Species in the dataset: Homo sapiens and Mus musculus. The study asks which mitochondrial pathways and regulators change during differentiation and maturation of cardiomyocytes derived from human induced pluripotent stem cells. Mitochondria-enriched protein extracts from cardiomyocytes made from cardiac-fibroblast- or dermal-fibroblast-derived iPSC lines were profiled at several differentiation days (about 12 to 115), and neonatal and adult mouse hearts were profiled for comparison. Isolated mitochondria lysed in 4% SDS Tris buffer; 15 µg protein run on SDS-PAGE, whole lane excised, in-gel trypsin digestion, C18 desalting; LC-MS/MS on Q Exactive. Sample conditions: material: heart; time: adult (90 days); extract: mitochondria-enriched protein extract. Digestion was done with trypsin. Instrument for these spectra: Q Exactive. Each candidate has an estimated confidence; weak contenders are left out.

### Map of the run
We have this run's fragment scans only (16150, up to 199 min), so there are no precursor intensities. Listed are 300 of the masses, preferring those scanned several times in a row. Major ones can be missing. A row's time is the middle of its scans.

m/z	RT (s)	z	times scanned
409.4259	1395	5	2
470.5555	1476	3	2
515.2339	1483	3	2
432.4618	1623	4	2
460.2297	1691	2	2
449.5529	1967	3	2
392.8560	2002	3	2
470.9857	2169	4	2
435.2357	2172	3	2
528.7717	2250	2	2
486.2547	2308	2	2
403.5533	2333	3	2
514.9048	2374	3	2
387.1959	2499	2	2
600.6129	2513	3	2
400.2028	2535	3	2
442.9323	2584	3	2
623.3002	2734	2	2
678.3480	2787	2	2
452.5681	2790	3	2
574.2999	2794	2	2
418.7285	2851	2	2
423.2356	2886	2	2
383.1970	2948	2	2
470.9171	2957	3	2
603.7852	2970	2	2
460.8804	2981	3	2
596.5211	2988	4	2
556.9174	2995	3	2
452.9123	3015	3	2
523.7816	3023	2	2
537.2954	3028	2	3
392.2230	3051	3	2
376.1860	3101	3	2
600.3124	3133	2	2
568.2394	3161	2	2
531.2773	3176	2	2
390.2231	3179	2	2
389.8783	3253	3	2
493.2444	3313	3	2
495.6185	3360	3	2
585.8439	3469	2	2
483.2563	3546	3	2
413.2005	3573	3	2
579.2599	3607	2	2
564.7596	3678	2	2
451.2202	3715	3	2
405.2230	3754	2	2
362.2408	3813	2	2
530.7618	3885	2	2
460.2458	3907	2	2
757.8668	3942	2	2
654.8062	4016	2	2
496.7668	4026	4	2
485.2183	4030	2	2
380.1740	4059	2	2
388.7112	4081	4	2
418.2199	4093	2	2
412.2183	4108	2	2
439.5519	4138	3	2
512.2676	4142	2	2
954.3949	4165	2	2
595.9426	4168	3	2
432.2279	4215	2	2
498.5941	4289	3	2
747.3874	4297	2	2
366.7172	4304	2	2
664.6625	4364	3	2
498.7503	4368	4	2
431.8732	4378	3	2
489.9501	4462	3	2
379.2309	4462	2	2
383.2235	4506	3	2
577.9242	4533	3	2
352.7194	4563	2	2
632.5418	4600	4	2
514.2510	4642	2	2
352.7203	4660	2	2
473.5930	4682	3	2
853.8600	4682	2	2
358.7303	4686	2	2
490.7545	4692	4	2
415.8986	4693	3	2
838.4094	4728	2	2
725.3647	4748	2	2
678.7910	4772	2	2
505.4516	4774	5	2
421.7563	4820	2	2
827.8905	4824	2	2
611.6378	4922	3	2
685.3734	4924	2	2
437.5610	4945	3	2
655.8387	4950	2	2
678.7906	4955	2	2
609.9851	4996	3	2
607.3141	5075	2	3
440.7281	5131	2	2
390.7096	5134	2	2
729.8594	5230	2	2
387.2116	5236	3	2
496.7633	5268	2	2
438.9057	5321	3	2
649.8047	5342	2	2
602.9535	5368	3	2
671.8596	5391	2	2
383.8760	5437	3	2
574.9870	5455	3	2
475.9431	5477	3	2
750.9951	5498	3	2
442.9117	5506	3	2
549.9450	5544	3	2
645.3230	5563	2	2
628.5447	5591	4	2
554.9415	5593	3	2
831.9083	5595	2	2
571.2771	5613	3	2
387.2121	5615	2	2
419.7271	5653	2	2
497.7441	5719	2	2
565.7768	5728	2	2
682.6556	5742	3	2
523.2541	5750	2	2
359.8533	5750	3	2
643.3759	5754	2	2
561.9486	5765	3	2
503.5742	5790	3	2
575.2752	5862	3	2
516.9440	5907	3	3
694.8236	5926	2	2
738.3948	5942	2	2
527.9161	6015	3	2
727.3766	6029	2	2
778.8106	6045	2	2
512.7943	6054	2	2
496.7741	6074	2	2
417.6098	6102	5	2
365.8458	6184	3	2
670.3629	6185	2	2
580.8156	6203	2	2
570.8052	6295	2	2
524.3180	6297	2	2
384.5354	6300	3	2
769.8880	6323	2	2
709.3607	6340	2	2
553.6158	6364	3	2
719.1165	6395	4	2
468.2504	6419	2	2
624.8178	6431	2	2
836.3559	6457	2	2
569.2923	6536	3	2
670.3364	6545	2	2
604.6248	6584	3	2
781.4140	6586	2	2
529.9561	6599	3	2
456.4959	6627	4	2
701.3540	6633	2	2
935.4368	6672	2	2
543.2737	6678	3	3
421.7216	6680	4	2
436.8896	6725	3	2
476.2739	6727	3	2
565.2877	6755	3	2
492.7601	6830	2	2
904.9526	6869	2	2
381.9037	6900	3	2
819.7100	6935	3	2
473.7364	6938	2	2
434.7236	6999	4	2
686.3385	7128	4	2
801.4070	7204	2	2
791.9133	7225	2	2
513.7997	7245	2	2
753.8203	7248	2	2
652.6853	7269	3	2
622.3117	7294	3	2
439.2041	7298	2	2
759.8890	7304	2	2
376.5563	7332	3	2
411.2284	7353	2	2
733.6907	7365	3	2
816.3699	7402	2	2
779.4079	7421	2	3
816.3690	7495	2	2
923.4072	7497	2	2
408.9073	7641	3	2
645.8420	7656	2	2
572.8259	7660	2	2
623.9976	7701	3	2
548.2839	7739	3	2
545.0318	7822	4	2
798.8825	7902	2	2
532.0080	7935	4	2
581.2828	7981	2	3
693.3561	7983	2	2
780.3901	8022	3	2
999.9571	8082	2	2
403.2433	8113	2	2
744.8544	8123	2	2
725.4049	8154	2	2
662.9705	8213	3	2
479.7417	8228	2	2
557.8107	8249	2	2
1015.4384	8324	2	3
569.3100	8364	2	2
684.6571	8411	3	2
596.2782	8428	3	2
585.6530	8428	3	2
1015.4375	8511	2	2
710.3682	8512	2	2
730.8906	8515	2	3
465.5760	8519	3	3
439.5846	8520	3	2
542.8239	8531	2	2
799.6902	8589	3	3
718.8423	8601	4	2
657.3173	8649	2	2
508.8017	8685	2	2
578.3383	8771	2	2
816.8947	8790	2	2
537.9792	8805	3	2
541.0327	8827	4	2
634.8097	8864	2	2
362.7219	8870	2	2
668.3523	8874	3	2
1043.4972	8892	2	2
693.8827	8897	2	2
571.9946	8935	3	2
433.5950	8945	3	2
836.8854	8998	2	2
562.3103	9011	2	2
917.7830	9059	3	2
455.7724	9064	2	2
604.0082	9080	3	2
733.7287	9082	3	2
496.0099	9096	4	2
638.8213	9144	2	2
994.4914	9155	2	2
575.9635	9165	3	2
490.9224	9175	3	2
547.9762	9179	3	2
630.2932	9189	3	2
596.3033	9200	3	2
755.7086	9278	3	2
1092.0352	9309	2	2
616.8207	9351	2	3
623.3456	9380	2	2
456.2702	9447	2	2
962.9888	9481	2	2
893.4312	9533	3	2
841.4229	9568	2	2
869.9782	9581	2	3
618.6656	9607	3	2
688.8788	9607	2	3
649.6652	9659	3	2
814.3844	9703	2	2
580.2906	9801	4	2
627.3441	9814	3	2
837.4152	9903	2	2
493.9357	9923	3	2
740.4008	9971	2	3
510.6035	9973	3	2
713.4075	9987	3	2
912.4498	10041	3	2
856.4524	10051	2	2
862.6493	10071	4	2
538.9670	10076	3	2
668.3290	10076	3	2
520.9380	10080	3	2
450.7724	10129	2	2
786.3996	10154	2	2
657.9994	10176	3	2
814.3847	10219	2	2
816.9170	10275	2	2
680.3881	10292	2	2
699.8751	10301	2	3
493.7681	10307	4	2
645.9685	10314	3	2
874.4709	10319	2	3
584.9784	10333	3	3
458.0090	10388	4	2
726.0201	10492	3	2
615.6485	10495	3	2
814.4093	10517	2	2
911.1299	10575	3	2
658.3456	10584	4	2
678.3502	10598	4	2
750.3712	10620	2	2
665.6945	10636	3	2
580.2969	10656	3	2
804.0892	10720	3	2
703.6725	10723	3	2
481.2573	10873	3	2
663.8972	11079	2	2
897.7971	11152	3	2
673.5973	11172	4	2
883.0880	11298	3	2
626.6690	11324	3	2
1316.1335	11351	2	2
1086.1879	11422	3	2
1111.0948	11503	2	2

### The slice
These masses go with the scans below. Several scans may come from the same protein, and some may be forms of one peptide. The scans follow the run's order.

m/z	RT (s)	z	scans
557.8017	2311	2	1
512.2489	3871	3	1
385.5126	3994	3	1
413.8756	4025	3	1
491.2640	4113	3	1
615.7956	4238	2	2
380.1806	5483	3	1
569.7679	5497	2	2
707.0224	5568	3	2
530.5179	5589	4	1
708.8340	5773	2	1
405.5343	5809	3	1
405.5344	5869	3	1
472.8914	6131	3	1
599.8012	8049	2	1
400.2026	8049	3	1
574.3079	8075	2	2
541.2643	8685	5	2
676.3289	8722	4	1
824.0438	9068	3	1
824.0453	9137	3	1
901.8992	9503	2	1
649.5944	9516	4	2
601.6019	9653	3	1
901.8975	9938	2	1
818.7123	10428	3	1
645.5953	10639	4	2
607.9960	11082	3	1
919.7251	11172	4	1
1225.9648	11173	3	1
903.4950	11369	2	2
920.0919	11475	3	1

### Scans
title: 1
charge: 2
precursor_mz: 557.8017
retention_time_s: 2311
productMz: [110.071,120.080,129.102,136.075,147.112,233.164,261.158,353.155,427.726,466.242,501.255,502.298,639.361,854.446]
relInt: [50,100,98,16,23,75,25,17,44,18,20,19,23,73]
ID: IFSQHLQNK (very high)
Matched peaks:
110.071 imm(H)
120.080 imm(F)
129.102 y_1-H2O
147.112 y_1
233.164 a_2
261.158 b_2
353.155 int(SQH)
427.726 b_7^2
501.255 y_8^2
502.298 y_4
639.361 y_5
854.446 b_7

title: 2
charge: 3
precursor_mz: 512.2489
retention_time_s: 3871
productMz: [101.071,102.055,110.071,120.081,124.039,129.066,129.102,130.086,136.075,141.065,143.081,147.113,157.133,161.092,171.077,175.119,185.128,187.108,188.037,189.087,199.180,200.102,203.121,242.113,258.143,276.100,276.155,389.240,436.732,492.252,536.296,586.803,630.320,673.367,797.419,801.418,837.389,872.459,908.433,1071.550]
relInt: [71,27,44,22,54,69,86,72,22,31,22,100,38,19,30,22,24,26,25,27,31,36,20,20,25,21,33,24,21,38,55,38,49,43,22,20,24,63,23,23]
ID: AGM[Oxidation]STAQAQHFLEK (very high)
Matched peaks:
101.071 a_2
102.055 imm(E)
110.071 imm(H)
120.081 imm(F)
129.066 b_2
129.102 y_1-H2O
130.086 y_1-NH3
147.113 y_1
161.092 int(ST-CO)
171.077 int(ST-H2O)
189.087 int(ST)
200.102 int(AQ)
258.143 y_2-H2O
276.100 b_3
276.155 y_2
389.240 y_3
436.732 y_7^2
492.252 y_8-NH3^2
586.803 y_10^2
630.320 y_11^2
673.367 y_5
801.418 y_6
872.459 y_7
1071.550 y_9

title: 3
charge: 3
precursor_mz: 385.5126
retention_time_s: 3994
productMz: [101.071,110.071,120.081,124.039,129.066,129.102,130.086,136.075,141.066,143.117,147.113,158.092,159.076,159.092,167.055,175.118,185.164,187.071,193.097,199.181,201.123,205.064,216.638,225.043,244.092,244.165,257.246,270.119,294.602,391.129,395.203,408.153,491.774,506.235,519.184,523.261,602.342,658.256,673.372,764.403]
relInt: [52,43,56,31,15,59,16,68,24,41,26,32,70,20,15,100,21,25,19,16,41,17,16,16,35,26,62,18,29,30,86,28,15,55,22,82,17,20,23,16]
ID: DAGM[Oxidation]QLQGYR (very high)
Matched peaks:
101.071 imm(Q)
129.066 int(AG)
136.075 imm(Y)
158.092 y_1-NH3
159.076 a_2
175.118 y_1
187.071 b_2
205.064 int(GM[Oxidation])
244.092 b_3
391.129 b_4
395.203 y_3
506.235 y_4-NH3
519.184 b_5
523.261 y_4
764.403 y_6

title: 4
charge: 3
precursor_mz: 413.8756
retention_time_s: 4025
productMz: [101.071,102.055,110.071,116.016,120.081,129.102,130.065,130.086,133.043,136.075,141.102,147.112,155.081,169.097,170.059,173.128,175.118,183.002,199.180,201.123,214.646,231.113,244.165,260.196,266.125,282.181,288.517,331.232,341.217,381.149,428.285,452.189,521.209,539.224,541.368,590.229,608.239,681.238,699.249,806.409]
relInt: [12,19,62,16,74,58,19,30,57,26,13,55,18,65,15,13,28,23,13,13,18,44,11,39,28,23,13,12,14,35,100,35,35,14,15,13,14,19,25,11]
ID: HQDASC[Carbamidomethyl]LPALK (very high)
Matched peaks:
101.071 imm(Q)
110.071 imm(H)
129.102 y_1-H2O
130.086 y_1-NH3
133.043 imm(C(cam))
141.102 int(PA-CO)
147.112 y_1
169.097 int(PA)
214.646 y_4^2
260.196 y_2
266.125 b_2
282.181 int(LPA)
331.232 y_3
381.149 b_3
428.285 y_4
452.189 b_4
521.209 b_5-H2O
539.224 b_5
541.368 y_5
681.238 b_6-H2O
699.249 b_6

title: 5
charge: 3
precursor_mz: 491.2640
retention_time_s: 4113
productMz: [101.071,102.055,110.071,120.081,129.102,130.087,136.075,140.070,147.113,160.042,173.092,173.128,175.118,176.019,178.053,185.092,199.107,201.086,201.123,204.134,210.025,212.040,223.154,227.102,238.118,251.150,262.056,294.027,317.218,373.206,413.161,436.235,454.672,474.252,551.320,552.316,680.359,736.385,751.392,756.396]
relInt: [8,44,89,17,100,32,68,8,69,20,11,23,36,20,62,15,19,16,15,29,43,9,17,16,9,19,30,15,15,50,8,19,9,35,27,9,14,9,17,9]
ID: HLKVEEYVTPEK (high)
Matched peaks:
102.055 imm(E)
110.071 imm(H)
129.102 y_1-H2O
130.087 y_1-NH3
136.075 imm(Y)
147.113 y_1
223.154 a_2
251.150 b_2
373.206 y_3
474.252 y_4
736.385 b_6

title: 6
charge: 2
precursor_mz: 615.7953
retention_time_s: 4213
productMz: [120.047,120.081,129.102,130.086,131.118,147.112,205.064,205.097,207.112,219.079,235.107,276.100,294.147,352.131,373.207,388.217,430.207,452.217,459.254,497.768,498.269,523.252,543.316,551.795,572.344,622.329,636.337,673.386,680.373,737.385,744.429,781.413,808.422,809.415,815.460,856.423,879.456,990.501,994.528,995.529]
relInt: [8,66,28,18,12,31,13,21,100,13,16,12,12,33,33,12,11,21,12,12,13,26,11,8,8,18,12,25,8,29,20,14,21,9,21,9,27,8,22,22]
ID: FGM[Oxidation]AATLAGTM[Oxidation]K (very high)
Matched peaks:
120.081 imm(F)
129.102 y_1-H2O
130.086 y_1-NH3
147.112 y_1
205.097 b_2
276.100 int(GM[Oxidation]A)
294.147 y_2
352.131 b_3
388.217 y_4-CH4SO
430.207 b_5-CH4SO
452.217 y_4
459.254 y_5-CH4SO
523.252 y_5
636.337 y_6
673.386 y_7-CH4SO
737.385 y_7
808.422 y_8
815.460 y_9-CH4SO
879.456 y_9

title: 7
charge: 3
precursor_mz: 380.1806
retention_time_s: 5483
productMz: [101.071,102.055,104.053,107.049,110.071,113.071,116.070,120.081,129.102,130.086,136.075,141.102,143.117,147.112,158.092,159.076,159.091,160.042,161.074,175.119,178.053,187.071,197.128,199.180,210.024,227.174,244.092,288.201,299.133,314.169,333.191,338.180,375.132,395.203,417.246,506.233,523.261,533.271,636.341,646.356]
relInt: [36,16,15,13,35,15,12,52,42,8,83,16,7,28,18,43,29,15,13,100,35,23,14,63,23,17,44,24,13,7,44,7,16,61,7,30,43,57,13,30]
Against scan 3, the neutral mass is about 16.00 Da lighter. Recurring here: that scan's b_2, b_3, y_1, y_3 and y_4. Moved by the same mass: that scan's b_4 to 375.132.
ID: DAGMQLQGYR (very high)
Matched peaks:
101.071 imm(Q)
104.053 imm(M)
136.075 imm(Y)
158.092 y_1-NH3
159.076 a_2
175.119 y_1
187.071 b_2
244.092 b_3
338.180 y_2
375.132 b_4
395.203 y_3
506.233 y_4-NH3
523.261 y_4
636.341 y_5

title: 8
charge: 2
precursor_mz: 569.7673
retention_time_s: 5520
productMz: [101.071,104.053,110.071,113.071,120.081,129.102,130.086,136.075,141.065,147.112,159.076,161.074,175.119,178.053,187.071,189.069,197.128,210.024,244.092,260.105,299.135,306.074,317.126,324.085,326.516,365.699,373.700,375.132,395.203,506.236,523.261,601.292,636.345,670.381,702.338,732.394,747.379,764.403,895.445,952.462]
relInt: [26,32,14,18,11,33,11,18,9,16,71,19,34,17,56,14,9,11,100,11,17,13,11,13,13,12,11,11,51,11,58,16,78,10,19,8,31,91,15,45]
The same neutral mass as scan 7, at another charge. Shared peaks include scan 7's b_2, b_3, b_4, y_1, y_3, y_4 and y_5.
ID: DAGMQLQGYR (very high)
Matched peaks:
101.071 imm(Q)
104.053 imm(M)
136.075 imm(Y)
159.076 a_2
161.074 int(GM-CO)
175.119 y_1
187.071 b_2
189.069 int(GM)
244.092 b_3
260.105 int(MQ)
317.126 int(GMQ)
375.132 b_4
395.203 y_3
506.236 y_4-NH3
523.261 y_4
636.345 y_5
747.379 y_6-NH3
764.403 y_6
895.445 y_7
952.462 y_8

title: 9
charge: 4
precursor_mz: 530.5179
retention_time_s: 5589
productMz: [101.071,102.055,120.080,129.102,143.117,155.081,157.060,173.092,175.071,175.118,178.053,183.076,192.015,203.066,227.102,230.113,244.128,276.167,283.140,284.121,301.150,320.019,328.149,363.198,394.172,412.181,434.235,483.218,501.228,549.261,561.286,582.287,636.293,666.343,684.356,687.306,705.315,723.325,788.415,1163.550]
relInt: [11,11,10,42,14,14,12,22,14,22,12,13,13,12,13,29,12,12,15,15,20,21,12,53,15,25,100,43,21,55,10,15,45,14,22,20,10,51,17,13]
ID: EATQAVLDKPETLSSDASTR (high)
Matched peaks:
101.071 imm(Q)
102.055 a_1
157.060 int(SS-H2O)
173.092 a_2
175.071 int(SS)
175.118 y_1
183.076 b_2-H2O
203.066 int(SD)
227.102 int(PE)
230.113 int(TQ)
244.128 int(DK)
276.167 y_2
283.140 int(ATQ-H2O)
284.121 b_3-H2O
301.150 int(ATQ)
328.149 int(PET)
363.198 y_3
412.181 b_4-H2O
434.235 y_4
483.218 b_5-H2O
501.228 b_5
549.261 y_5
636.293 y_6
705.315 y_7-H2O
723.325 y_7
1163.550 y_11

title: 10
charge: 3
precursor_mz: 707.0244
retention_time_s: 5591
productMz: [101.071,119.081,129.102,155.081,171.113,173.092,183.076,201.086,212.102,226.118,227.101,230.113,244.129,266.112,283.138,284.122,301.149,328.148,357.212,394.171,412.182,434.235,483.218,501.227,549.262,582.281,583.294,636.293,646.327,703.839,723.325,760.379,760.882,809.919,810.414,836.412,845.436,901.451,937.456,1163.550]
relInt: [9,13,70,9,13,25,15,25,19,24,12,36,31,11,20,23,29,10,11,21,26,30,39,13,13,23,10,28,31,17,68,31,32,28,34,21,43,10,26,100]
The same neutral mass as scan 9, at another charge and at about the same time. Shared peaks include scan 9's b_5, y_4, y_5, y_6, y_7 and y_11.
ID: EATQAVLDKPETLSSDASTR (high)
Matched peaks:
101.071 imm(Q)
171.113 int(AV)
173.092 a_2
183.076 b_2-H2O
201.086 b_2
212.102 int(TQ-H2O)
227.101 int(PE)
230.113 int(TQ)
244.129 int(DK)
283.138 int(ATQ-H2O)
284.122 b_3-H2O
301.149 int(ATQ)
328.148 int(PET)
357.212 int(LDK)
412.182 b_4-H2O
434.235 y_4
483.218 b_5-H2O
501.227 b_5
549.262 y_5
582.281 y_11^2
583.294 b_11-NH3^2
636.293 y_6
646.327 y_12^2
703.839 y_13^2
723.325 y_7
760.379 y_14^2
760.882 y_14^2 isotope
809.919 y_15^2
810.414 y_15^2 isotope
836.412 y_8
845.436 y_16^2
937.456 y_9
1163.550 y_11

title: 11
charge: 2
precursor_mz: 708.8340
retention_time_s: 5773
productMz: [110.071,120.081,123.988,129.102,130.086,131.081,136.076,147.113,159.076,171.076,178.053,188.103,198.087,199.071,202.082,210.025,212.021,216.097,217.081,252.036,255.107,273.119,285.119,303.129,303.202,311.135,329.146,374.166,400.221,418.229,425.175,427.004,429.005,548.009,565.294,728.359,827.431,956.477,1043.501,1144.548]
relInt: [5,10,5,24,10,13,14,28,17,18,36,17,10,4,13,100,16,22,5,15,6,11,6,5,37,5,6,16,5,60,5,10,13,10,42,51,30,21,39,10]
ID: ASNTSEVYFDGVK (very high)
Matched peaks:
120.081 imm(F)
129.102 y_1-H2O
130.086 y_1-NH3
131.081 a_2
136.076 imm(Y)
147.113 y_1
159.076 b_2
188.103 int(NT-CO)
198.087 int(NT-H2O)
199.071 int(SE-H2O)
202.082 int(SN)
216.097 int(NT)
217.081 int(SE)
255.107 b_3-H2O
273.119 b_3
285.119 int(SNT-H2O)
303.129 int(SNT)
303.202 y_3
374.166 b_4
400.221 y_4-H2O
418.229 y_4
565.294 y_5
728.359 y_6
827.431 y_7
956.477 y_8
1043.501 y_9
1144.548 y_10

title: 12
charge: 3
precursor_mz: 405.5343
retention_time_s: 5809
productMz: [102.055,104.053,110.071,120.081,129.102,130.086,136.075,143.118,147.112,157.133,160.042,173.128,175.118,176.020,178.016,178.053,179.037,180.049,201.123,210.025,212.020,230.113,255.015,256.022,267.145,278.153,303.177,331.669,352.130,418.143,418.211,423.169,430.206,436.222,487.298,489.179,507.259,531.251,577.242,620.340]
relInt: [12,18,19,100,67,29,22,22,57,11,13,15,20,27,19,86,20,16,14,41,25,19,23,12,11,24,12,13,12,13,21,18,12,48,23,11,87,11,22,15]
Against scan 6, this peptide measures about 15.99 Da lighter. The peaks in common include scan 6's b_3 and y_1. Shifted by that mass: scan 6's y_2 to 278.153, y_4 to 436.222, y_5 to 507.259, y_6 to 620.340.
ID: FGM[Oxidation]AATLAGTMK (very high)
Matched peaks:
104.053 imm(M)
120.081 imm(F)
129.102 y_1-H2O
130.086 y_1-NH3
147.112 y_1
230.113 int(AGT)
278.153 y_2
352.130 b_3
418.211 y_4-H2O
423.169 b_4
430.206 b_5-CH4SO
436.222 y_4
507.259 y_5
531.251 b_6-CH4SO
577.242 b_6-H2O
620.340 y_6

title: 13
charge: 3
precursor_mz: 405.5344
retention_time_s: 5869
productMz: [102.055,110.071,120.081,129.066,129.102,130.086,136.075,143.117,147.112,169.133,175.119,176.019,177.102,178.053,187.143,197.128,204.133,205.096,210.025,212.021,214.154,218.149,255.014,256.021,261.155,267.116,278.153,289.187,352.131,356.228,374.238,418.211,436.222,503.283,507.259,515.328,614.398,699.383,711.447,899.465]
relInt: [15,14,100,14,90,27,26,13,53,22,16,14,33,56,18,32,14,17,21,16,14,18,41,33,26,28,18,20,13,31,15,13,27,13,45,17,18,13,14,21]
The same precursor as scan 12. The peaks in common include scan 12's b_3, y_1, y_2, y_4 and y_5.
ID: FGM[Oxidation]AATLAGTMK (very high)
Matched peaks:
120.081 imm(F)
129.102 y_1-H2O
130.086 y_1-NH3
147.112 y_1
177.102 a_2
205.096 b_2
278.153 y_2
352.131 b_3
418.211 y_4-H2O
436.222 y_4
507.259 y_5

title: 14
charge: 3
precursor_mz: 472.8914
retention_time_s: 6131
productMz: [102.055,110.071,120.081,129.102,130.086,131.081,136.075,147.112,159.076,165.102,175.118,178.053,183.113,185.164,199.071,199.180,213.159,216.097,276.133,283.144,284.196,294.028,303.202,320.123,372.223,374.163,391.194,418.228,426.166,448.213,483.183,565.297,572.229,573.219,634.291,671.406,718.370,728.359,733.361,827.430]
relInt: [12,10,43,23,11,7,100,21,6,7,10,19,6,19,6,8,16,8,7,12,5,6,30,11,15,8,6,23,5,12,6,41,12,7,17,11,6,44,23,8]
Same neutral mass as scan 11, at another charge, but 6 min later. Recurring here: that scan's b_2, b_4, y_1, y_3, y_4, y_5, y_6 and y_7.
ID: ASNTSEVYFDGVK (very high)
Matched peaks:
102.055 imm(E)
120.081 imm(F)
129.102 y_1-H2O
130.086 y_1-NH3
131.081 a_2
136.075 imm(Y)
147.112 y_1
159.076 b_2
216.097 int(NT)
303.202 y_3
320.123 int(FDG)
374.163 b_4
418.228 y_4
426.166 int(YFD)
483.183 int(YFDG)
565.297 y_5
572.229 b_6-H2O
573.219 b_6-NH3
728.359 y_6
827.430 y_7

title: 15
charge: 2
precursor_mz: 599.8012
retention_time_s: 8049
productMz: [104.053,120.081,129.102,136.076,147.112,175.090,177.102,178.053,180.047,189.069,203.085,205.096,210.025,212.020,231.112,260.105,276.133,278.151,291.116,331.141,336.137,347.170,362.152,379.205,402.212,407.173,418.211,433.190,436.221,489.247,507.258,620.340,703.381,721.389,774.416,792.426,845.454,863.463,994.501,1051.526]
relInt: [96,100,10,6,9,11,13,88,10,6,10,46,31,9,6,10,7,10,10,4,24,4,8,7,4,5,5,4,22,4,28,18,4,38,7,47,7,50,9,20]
Relative to scan 12, the neutral mass is about 15.99 Da lighter. Recurring here: that scan's y_1, y_2, y_4, y_5 and y_6. Shifted by that mass: that scan's b_3 to 336.137, b_4 to 407.173.
ID: FGMAATLAGTMK (very high)
Matched peaks:
104.053 imm(M)
120.081 imm(F)
129.102 y_1-H2O
147.112 y_1
175.090 int(MA-CO)
177.102 a_2
189.069 int(GM)
203.085 int(MA)
205.096 b_2
260.105 int(GMA)
278.151 y_2
331.141 int(GMAA)
336.137 b_3
407.173 b_4
418.211 y_4-H2O
436.221 y_4
489.247 y_5-H2O
507.258 y_5
620.340 y_6
703.381 y_7-H2O
721.389 y_7
774.416 y_8-H2O
792.426 y_8
845.454 y_9-H2O
863.463 y_9
994.501 y_10
1051.526 y_11

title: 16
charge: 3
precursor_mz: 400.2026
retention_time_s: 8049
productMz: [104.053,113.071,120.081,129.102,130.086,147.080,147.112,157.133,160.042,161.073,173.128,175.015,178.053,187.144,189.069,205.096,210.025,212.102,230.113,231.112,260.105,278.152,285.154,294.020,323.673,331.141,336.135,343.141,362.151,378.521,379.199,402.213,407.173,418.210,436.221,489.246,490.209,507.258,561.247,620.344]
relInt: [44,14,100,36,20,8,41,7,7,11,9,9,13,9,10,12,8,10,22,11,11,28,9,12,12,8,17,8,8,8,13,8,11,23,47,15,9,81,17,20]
The same neutral mass as scan 15, at another charge and at about the same time. The peaks in common include scan 15's b_2, b_3, b_4, y_1, y_2, y_4, y_5 and y_6.
ID: FGMAATLAGTMK (very high)
Matched peaks:
104.053 imm(M)
120.081 imm(F)
129.102 y_1-H2O
130.086 y_1-NH3
147.112 y_1
161.073 int(GM-CO)
189.069 int(GM)
205.096 b_2
212.102 int(AGT-H2O)
230.113 int(AGT)
260.105 int(GMA)
278.152 y_2
331.141 int(GMAA)
336.135 b_3
379.199 y_3
407.173 b_4
418.210 y_4-H2O
436.221 y_4
489.246 y_5-H2O
507.258 y_5
561.247 b_6-H2O
620.344 y_6

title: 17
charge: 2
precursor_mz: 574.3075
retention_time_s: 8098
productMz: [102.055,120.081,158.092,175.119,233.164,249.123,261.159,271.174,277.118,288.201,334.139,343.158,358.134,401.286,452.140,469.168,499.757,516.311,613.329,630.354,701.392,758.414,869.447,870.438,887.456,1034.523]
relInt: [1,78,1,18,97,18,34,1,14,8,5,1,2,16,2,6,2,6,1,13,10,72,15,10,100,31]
ID: IFEGANDILR (very high)
Matched peaks:
102.055 imm(E)
120.081 imm(F)
158.092 y_1-NH3
175.119 y_1
233.164 a_2
249.123 int(FE-CO)
261.159 b_2
271.174 y_2-NH3
277.118 int(FE)
288.201 y_2
334.139 int(FEG)
343.158 int(NDI)
358.134 int(GAND)
401.286 y_3
516.311 y_4
613.329 y_5-NH3
630.354 y_5
701.392 y_6
758.414 y_7
869.447 y_8-H2O
887.456 y_8
1034.523 y_9

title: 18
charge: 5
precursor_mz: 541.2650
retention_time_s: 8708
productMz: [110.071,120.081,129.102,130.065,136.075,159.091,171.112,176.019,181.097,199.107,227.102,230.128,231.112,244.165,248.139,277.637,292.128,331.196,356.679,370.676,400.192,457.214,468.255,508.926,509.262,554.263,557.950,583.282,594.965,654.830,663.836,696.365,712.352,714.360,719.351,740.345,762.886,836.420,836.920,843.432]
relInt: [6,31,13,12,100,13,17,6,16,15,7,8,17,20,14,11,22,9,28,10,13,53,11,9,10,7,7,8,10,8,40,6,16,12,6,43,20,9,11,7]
ID: ARGDGPWYQFPTPEKEFIDHSPK (very high)
Matched peaks:
110.071 imm(H)
120.081 imm(F)
129.102 y_1-H2O
136.075 imm(Y)
159.091 imm(W)
171.112 int(PT-CO)
181.097 int(PT-H2O)
199.107 int(PT)
227.102 int(PE)
244.165 y_2
277.637 b_6^2
292.128 int(YQ)
331.196 y_3
370.676 b_7^2
400.192 b_4
457.214 b_5
468.255 y_4
508.926 y_13^3
509.262 y_13^3 isotope
554.263 b_6
557.950 y_14^3
583.282 y_5
654.830 y_11-H2O^2
663.836 y_11^2
696.365 y_6
712.352 a_7
714.360 y_12^2
740.345 b_7
762.886 y_13^2
836.420 y_14^2
836.920 y_14^2 isotope
843.432 y_7

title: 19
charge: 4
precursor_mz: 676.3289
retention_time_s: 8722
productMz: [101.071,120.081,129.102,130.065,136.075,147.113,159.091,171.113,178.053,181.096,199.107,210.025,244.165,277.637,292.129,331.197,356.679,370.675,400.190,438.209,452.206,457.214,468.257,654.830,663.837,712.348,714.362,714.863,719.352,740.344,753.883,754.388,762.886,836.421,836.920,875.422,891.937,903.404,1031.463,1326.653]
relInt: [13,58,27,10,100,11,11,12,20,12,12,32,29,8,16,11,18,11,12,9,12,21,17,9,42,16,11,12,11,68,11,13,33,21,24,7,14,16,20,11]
Same neutral mass as scan 18, at another charge and at about the same time. Recurring here: that scan's b_7^2, y_2, y_3, y_4, y_11^2, y_12^2, y_13^2 and y_14^2.
ID: ARGDGPWYQFPTPEKEFIDHSPK (very high)
Matched peaks:
101.071 imm(Q)
120.081 imm(F)
129.102 y_1-H2O
136.075 imm(Y)
147.113 y_1
159.091 imm(W)
171.113 int(PT-CO)
181.096 int(PT-H2O)
199.107 int(PT)
244.165 y_2
277.637 b_6^2
292.129 int(YQ)
331.197 y_3
370.675 b_7^2
400.190 b_4
452.206 b_8^2
457.214 b_5
468.257 y_4
654.830 y_11-H2O^2
663.837 y_11^2
712.348 a_7
714.362 y_12^2
714.863 y_12^2 isotope
740.344 b_7
753.883 y_13-H2O^2
754.388 y_13-H2O^2 isotope
762.886 y_13^2
836.421 y_14^2
836.920 y_14^2 isotope
891.937 y_15-NH3^2
903.404 b_8
1031.463 b_9
1326.653 y_11

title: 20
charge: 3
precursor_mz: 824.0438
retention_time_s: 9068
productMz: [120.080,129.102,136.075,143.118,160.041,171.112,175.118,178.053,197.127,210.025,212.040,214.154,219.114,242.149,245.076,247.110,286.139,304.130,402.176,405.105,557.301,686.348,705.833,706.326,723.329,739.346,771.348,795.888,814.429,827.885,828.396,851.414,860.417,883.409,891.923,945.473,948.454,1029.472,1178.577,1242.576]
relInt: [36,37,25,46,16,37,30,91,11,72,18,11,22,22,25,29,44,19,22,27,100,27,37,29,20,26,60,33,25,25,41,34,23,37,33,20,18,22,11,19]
ID: VADEC[Carbamidomethyl]IQIMGGM[Oxidation]GFMKEPGVER (high); or VADEC[Carbamidomethyl]IQIM[Oxidation]GGMGFMKEPGVER (very low)
Positional isomers that this scan does not fully resolve.
Matched peaks (best match):
120.080 imm(F)
143.118 a_2
171.112 b_2
175.118 y_1
214.154 int(IQ-CO)
242.149 int(IQ)
245.076 int(DE)
286.139 b_3
402.176 int(C[Carbamidomethyl]IQ)
405.105 int(DEC[Carbamidomethyl])
557.301 y_5
686.348 y_6
705.833 y_13^2
739.346 y_14-CH4SO^2
771.348 y_14^2
795.888 y_15-CH4SO^2
814.429 y_7
827.885 y_15^2
883.409 y_16-NH3^2
891.923 y_16^2
945.473 y_8
948.454 y_17^2

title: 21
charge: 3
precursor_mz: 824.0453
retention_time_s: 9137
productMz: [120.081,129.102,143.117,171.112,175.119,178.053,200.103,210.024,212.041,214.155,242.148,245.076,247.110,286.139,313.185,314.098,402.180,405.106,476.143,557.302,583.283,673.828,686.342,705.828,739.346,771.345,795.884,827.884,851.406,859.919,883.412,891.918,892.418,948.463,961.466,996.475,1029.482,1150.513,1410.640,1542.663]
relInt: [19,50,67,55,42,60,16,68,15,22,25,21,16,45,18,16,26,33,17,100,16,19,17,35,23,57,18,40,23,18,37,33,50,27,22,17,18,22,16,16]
Same precursor as scan 20. A modification may sit on another residue here, which would move the fragments between the two sites. Recurring here: scan 20's y_1, y_5, y_6, y_13^2, y_14^2, y_15^2, y_16^2 and y_17^2.
ID: VADEC[Carbamidomethyl]IQIMGGMGFM[Oxidation]KEPGVER (very high)
Matched peaks:
120.081 imm(F)
143.117 a_2
171.112 b_2
175.119 y_1
214.155 int(IQ-CO)
242.148 int(IQ)
245.076 int(DE)
286.139 b_3
402.180 int(C[Carbamidomethyl]IQ)
405.106 int(DEC[Carbamidomethyl])
476.143 int(ADEC[Carbamidomethyl])
557.302 y_5
583.283 y_10^2
673.828 y_13-CH4SO^2
686.342 y_6
705.828 y_13^2
739.346 y_14-CH4SO^2
771.345 y_14^2
795.884 y_15-CH4SO^2
827.884 y_15^2
859.919 y_16-CH4SO^2
883.412 y_16-NH3^2
891.918 y_16^2
892.418 y_16^2 isotope
948.463 y_17^2
961.466 y_8
1150.513 y_20^2
1410.640 y_13

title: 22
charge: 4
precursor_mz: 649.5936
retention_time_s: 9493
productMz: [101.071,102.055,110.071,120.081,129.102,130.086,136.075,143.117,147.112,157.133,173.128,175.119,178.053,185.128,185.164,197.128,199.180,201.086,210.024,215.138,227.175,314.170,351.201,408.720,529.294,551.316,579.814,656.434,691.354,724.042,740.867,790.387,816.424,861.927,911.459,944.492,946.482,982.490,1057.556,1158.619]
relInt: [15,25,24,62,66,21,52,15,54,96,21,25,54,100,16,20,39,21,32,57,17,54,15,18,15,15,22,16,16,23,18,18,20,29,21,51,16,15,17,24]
ID: LAEIVGM[Oxidation]HDLGVSVTLGAHQSIGFK (high)
Matched peaks:
101.071 imm(Q)
102.055 imm(E)
110.071 imm(H)
120.081 imm(F)
129.102 y_1-H2O
130.086 y_1-NH3
147.112 y_1
157.133 a_2
185.128 b_2
197.128 int(TL-H2O)
201.086 int(AE)
215.138 int(TL)
314.170 b_3
351.201 y_3
408.720 y_7^2
529.294 y_10^2
551.316 y_5
579.814 y_11^2
816.424 y_7
944.492 y_9
1158.619 y_11

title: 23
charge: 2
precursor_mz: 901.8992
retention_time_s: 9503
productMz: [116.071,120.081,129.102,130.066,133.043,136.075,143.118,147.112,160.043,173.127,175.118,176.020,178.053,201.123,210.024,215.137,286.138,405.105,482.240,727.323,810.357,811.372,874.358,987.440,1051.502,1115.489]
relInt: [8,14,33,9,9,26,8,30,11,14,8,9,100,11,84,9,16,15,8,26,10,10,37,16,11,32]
ID: VADEC[Carbamidomethyl]IQIM[Oxidation]GGMGFMK (high)
Matched peaks:
120.081 imm(F)
129.102 y_1-H2O
133.043 imm(C(cam))
143.118 a_2
147.112 y_1
286.138 b_3
405.105 int(DEC[Carbamidomethyl])
482.240 y_4
727.323 y_7
810.357 y_8-CH4SO
874.358 y_8
987.440 y_9
1051.502 y_10-CH4SO
1115.489 y_10

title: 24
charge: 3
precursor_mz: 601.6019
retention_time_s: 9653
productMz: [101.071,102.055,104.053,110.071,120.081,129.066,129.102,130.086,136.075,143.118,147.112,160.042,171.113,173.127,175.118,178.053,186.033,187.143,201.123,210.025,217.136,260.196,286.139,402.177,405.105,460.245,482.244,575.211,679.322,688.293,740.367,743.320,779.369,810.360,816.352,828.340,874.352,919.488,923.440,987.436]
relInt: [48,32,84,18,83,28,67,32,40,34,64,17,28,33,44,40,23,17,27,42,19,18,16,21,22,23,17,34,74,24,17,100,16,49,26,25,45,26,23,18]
Same neutral mass as scan 23, at another charge, but 3 min later. A modification may sit on another residue here, which would move the fragments between the two sites. Recurring here: scan 23's b_3, y_1, y_4, y_8 and y_9.
ID: VADEC[Carbamidomethyl]IQIMGGM[Oxidation]GFMK (high)
Matched peaks:
101.071 imm(Q)
102.055 imm(E)
104.053 imm(M)
120.081 imm(F)
129.102 y_1-H2O
130.086 y_1-NH3
143.118 a_2
147.112 y_1
171.113 b_2
286.139 b_3
402.177 int(C[Carbamidomethyl]IQ)
405.105 int(DEC[Carbamidomethyl])
482.244 y_4
575.211 b_5
679.322 y_7-CH4SO
688.293 b_6
743.320 y_7
810.360 y_8-CH4SO
816.352 b_7
874.352 y_8
923.440 y_9-CH4SO
987.436 y_9

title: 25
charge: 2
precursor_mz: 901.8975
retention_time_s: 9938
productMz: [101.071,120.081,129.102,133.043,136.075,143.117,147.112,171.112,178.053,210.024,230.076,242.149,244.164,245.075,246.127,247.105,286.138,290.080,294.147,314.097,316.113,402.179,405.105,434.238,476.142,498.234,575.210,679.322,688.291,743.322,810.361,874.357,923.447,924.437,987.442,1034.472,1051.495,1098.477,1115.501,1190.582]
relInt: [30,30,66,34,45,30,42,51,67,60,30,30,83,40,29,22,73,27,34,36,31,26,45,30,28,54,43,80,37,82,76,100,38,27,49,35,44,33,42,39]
Same precursor as scan 23, but 7 min later. A modification may sit on another residue here, which would move the fragments between the two sites. Recurring here: scan 23's b_3, y_1, y_8, y_9 and y_10.
ID: VADEC[Carbamidomethyl]IQIMGGMGFM[Oxidation]K (very high)
Matched peaks:
101.071 imm(Q)
120.081 imm(F)
129.102 y_1-H2O
133.043 imm(C(cam))
143.117 a_2
147.112 y_1
171.112 b_2
286.138 b_3
294.147 y_2
316.113 int(ADE)
402.179 int(C[Carbamidomethyl]IQ)
405.105 int(DEC[Carbamidomethyl])
434.238 y_4-CH4SO
476.142 int(ADEC[Carbamidomethyl])
498.234 y_4
575.210 b_5
679.322 y_7-CH4SO
688.291 b_6
743.322 y_7
810.361 y_8-CH4SO
874.357 y_8
923.447 y_9-CH4SO
987.442 y_9
1051.495 y_10-CH4SO
1098.477 y_10-NH3
1115.501 y_10

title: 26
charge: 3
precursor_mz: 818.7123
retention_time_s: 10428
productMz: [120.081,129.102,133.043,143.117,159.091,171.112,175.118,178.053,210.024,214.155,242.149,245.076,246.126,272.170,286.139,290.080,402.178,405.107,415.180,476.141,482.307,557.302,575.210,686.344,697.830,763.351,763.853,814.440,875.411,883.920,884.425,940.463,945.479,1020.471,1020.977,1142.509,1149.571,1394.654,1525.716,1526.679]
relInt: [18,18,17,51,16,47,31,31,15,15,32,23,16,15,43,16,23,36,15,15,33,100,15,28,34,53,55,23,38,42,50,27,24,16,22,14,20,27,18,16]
Compared with scan 20, the neutral mass is about 15.99 Da lighter. The peaks in common include scan 20's b_2, b_3, y_1, y_5, y_6, y_7 and y_8. Moved by the same mass, divided by the ion's charge: that scan's y_13^2 to 697.830, y_14^2 to 763.351, y_16^2 to 883.920, y_17^2 to 940.463.
ID: VADEC[Carbamidomethyl]IQIMGGMGFMKEPGVER (very high)
Matched peaks:
120.081 imm(F)
133.043 imm(C(cam))
143.117 a_2
171.112 b_2
175.118 y_1
214.155 int(IQ-CO)
242.149 int(IQ)
245.076 int(DE)
286.139 b_3
290.080 int(EC[Carbamidomethyl])
402.178 int(C[Carbamidomethyl]IQ)
405.107 int(DEC[Carbamidomethyl])
415.180 b_4
476.141 int(ADEC[Carbamidomethyl])
557.302 y_5
575.210 b_5
686.344 y_6
697.830 y_13^2
763.351 y_14^2
763.853 y_14^2 isotope
814.440 y_7
875.411 y_16-NH3^2
883.920 y_16^2
884.425 y_16^2 isotope
940.463 y_17^2
945.479 y_8
1020.471 y_18^2
1020.977 y_18^2 isotope
1142.509 y_20^2
1149.571 y_10
1394.654 y_13

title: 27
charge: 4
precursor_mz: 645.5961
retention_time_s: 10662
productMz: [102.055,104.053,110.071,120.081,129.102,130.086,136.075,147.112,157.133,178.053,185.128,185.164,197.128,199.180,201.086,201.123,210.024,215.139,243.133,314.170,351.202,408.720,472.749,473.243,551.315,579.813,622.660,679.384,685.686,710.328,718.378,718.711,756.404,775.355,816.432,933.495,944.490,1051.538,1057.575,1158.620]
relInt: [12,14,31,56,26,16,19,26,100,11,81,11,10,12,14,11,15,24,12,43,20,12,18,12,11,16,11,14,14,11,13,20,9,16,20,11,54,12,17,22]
Against scan 22, this peptide measures about 15.99 Da lighter. The peaks in common include that scan's y_1, y_3, y_5, y_7, y_7^2, y_9, y_11 and y_11^2.
ID: LAEIVGMHDLGVSVTLGAHQSIGFK (very high)
Matched peaks:
102.055 imm(E)
104.053 imm(M)
110.071 imm(H)
120.081 imm(F)
129.102 y_1-H2O
130.086 y_1-NH3
147.112 y_1
157.133 a_2
185.128 b_2
197.128 int(TL-H2O)
201.086 int(AE)
201.123 int(VT)
215.139 int(TL)
243.133 int(EI)
314.170 b_3
351.202 y_3
408.720 y_7^2
472.749 y_9^2
551.315 y_5
579.813 y_11^2
622.660 y_18^3
718.378 y_21^3
718.711 y_21^3 isotope
816.432 y_7
933.495 y_18^2
944.490 y_9
1057.575 y_10
1158.620 y_11

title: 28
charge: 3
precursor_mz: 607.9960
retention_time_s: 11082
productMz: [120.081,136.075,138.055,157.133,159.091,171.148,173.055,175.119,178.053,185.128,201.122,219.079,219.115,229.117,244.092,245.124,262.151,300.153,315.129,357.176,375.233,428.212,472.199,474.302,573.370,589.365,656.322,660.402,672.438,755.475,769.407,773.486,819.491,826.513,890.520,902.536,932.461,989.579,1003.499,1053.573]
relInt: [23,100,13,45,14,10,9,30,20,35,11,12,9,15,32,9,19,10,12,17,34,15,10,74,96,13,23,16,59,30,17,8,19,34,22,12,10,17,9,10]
ID: LADGAIDLYAM[Oxidation]VVVLSR (very high)
Matched peaks:
136.075 imm(Y)
157.133 a_2
173.055 int(DG)
175.119 y_1
185.128 b_2
201.122 int(LS)
219.079 int(AM[Oxidation])
229.117 int(ID)
244.092 int(ADG)
245.124 y_2-NH3
262.151 y_2
300.153 b_3
315.129 int(ADGA)
357.176 b_4
375.233 y_3
428.212 b_5
474.302 y_4
573.370 y_5
656.322 b_7
672.438 y_6
755.475 y_7-CH4SO
769.407 b_8
826.513 y_8-CH4SO
932.461 b_9
989.579 y_9-CH4SO
1003.499 b_10
1053.573 y_9

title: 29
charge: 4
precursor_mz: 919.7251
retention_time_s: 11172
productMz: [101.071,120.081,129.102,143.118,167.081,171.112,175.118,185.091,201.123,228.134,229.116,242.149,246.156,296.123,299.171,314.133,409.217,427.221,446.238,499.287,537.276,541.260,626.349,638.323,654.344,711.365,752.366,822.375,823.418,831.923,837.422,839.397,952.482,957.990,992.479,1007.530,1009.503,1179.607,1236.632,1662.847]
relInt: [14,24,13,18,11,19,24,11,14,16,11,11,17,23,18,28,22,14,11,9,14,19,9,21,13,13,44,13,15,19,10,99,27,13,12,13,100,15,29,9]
ID: VEDDTLQGLKELGAFGLQVPSELGGLGLSNTQYAR (high)
Matched peaks:
101.071 imm(Q)
120.081 imm(F)
143.118 int(GL-CO)
167.081 int(PS-H2O)
171.112 int(GL)
175.118 y_1
185.091 int(PS)
201.123 a_2
228.134 int(QV)
229.116 b_2
242.149 int(LQ)
246.156 y_2
296.123 int(PSE-H2O)
299.171 int(LQG)
314.133 int(PSE)
409.217 y_3
427.221 int(PSEL)
446.238 int(FGLQ)
537.276 y_4
541.260 int(PSELGG)
638.323 y_5
752.366 y_6
822.375 y_7-NH3
831.923 y_16^2
837.422 b_16^2
839.397 y_7
952.482 y_8
957.990 b_18^2
992.479 y_9-NH3
1007.530 b_19^2
1009.503 y_9
1179.607 y_11
1236.632 y_12
1662.847 y_16

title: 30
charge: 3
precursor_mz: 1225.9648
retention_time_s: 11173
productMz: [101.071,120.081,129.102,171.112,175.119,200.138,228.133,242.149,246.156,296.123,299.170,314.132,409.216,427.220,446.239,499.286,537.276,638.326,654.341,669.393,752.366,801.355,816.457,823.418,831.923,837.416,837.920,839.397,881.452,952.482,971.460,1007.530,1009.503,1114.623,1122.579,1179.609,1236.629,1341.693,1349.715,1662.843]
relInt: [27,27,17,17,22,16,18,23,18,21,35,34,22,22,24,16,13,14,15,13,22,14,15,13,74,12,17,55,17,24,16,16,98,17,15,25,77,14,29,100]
Same neutral mass as scan 29, at another charge and at about the same time. Shared peaks include that scan's y_6, y_7, y_8, y_9, y_11, y_12, y_16 and y_16^2.
ID: VEDDTLQGLKELGAFGLQVPSELGGLGLSNTQYAR (very high)
Matched peaks:
101.071 imm(Q)
120.081 imm(F)
171.112 int(GL)
175.119 y_1
200.138 int(QV-CO)
228.133 int(QV)
242.149 int(LQ)
246.156 y_2
296.123 int(PSE-H2O)
299.170 int(LQG)
314.132 int(PSE)
409.216 y_3
427.220 int(PSEL)
446.239 int(FGLQ)
537.276 y_4
638.326 y_5
752.366 y_6
801.355 b_7
823.418 y_16-NH3^2
831.923 y_16^2
837.416 b_16^2
837.920 b_16^2 isotope
839.397 y_7
881.452 y_17^2
952.482 y_8
971.460 b_9
1007.530 b_19^2
1009.503 y_9
1122.579 y_10
1179.609 y_11
1236.629 y_12
1341.693 b_12
1349.715 y_13
1662.843 y_16

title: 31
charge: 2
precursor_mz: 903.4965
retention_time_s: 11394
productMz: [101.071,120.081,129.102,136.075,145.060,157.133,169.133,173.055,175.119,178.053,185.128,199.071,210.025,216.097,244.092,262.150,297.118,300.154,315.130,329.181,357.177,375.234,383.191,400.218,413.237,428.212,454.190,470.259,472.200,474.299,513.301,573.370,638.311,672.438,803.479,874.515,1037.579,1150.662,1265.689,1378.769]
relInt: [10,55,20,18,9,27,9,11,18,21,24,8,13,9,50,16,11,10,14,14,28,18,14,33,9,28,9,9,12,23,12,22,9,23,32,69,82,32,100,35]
Against scan 28, this peptide measures about 15.99 Da lighter. Shared peaks include scan 28's b_4, b_5, y_1, y_2, y_3, y_4, y_5 and y_6. Shifted by that mass: scan 28's y_9 to 1037.579.
ID: LADGAIDLYAMVVVLSR (very high)
Matched peaks:
136.075 imm(Y)
145.060 int(DG-CO)
157.133 a_2
173.055 int(DG)
175.119 y_1
185.128 b_2
244.092 int(ADG)
262.150 y_2
300.154 b_3
315.130 int(ADGA)
329.181 a_4
357.177 b_4
375.234 y_3
400.218 a_5
413.237 int(AIDL)
428.212 b_5
474.299 y_4
573.370 y_5
638.311 b_7-H2O
672.438 y_6
803.479 y_7
874.515 y_8
1037.579 y_9
1150.662 y_10
1265.689 y_11
1378.769 y_12

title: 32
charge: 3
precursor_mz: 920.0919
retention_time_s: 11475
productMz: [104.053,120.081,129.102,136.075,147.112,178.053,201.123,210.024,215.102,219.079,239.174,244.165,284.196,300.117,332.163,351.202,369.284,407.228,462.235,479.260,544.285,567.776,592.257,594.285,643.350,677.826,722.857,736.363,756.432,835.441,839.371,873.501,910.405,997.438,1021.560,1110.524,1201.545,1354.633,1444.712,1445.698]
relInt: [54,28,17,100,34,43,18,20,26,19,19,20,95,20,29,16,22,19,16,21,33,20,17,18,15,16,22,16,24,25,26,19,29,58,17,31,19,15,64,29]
ID: M[Oxidation]AILQYVTESMAYMLSANMDQGFK (very high)
Matched peaks:
104.053 imm(M)
120.081 imm(F)
129.102 y_1-H2O
136.075 imm(Y)
147.112 y_1
201.123 int(VT)
219.079 b_2
332.163 b_3
351.202 y_3
462.235 y_4-NH3
479.260 y_4
594.285 y_5
736.363 b_6
835.441 b_7
839.371 y_7
910.405 y_8
997.438 y_9
1110.524 y_10
1354.633 b_12

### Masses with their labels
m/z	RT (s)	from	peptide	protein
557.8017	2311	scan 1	IFSQHLQNK	Pitrm1
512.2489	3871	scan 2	AGM[Oxidation]STAQAQHFLEK	Gstk1
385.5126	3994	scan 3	DAGM[Oxidation]QLQGYR	Got2
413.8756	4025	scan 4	HQDASC[Carbamidomethyl]LPALK	Pitrm1
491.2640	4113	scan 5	HLKVEEYVTPEK	Lias
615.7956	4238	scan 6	FGM[Oxidation]AATLAGTM[Oxidation]K	Acadvl
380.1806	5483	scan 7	DAGMQLQGYR	Got2
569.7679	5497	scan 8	DAGMQLQGYR	Got2
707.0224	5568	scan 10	EATQAVLDKPETLSSDASTR	Acadvl
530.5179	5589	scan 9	EATQAVLDKPETLSSDASTR	Acadvl
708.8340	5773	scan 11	ASNTSEVYFDGVK	Acadvl
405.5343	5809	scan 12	FGM[Oxidation]AATLAGTMK	Acadvl
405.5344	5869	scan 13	FGM[Oxidation]AATLAGTMK	Acadvl
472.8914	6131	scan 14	ASNTSEVYFDGVK	Acadvl
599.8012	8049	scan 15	FGMAATLAGTMK	Acadvl
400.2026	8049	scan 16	FGMAATLAGTMK	Acadvl
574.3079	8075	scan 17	IFEGANDILR	Acadvl
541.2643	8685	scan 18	ARGDGPWYQFPTPEKEFIDHSPK	Ndufb5
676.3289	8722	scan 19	ARGDGPWYQFPTPEKEFIDHSPK	Ndufb5
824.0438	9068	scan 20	VADEC[Carbamidomethyl]IQIMGGM[Oxidation]GFMKEPGVER (site uncertain)	Acadvl
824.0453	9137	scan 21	VADEC[Carbamidomethyl]IQIMGGMGFM[Oxidation]KEPGVER	Acadvl
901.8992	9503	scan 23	VADEC[Carbamidomethyl]IQIM[Oxidation]GGMGFMK	Acadvl
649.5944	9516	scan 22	LAEIVGM[Oxidation]HDLGVSVTLGAHQSIGFK	Acadvl
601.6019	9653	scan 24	VADEC[Carbamidomethyl]IQIMGGM[Oxidation]GFMK	Acadvl
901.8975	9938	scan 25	VADEC[Carbamidomethyl]IQIMGGMGFM[Oxidation]K	Acadvl
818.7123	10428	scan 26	VADEC[Carbamidomethyl]IQIMGGMGFMKEPGVER	Acadvl
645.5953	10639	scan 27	LAEIVGMHDLGVSVTLGAHQSIGFK	Acadvl
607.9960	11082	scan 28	LADGAIDLYAM[Oxidation]VVVLSR	Acadvl
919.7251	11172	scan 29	VEDDTLQGLKELGAFGLQVPSELGGLGLSNTQYAR	Acadvl
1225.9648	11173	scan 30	VEDDTLQGLKELGAFGLQVPSELGGLGLSNTQYAR	Acadvl
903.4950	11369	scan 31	LADGAIDLYAMVVVLSR	Acadvl
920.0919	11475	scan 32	M[Oxidation]AILQYVTESMAYMLSANMDQGFK	Acadvl

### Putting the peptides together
- Scans 1 and 4: 2 peptides of Presequence protease, mitochondrial (Pitrm1, Q8K411). These scans cover residues 216-224 and 551-561 of its 1036 residues.
- Scans 6, 9, 10, 11, 12, 13, 14, 15, 16, 17, 20, 21, 22, 23, 24, 25, 26, 27, 28, 29, 30, 31 and 32: 10 peptides of Very long-chain specific acyl-CoA dehydrogenase, mitochondrial (Acadvl, P50544). These scans cover residues 44-63, 129-188, 305-317, 343-354, 387-410, 430-451, 461-470 and 569-585 of its 656 residues.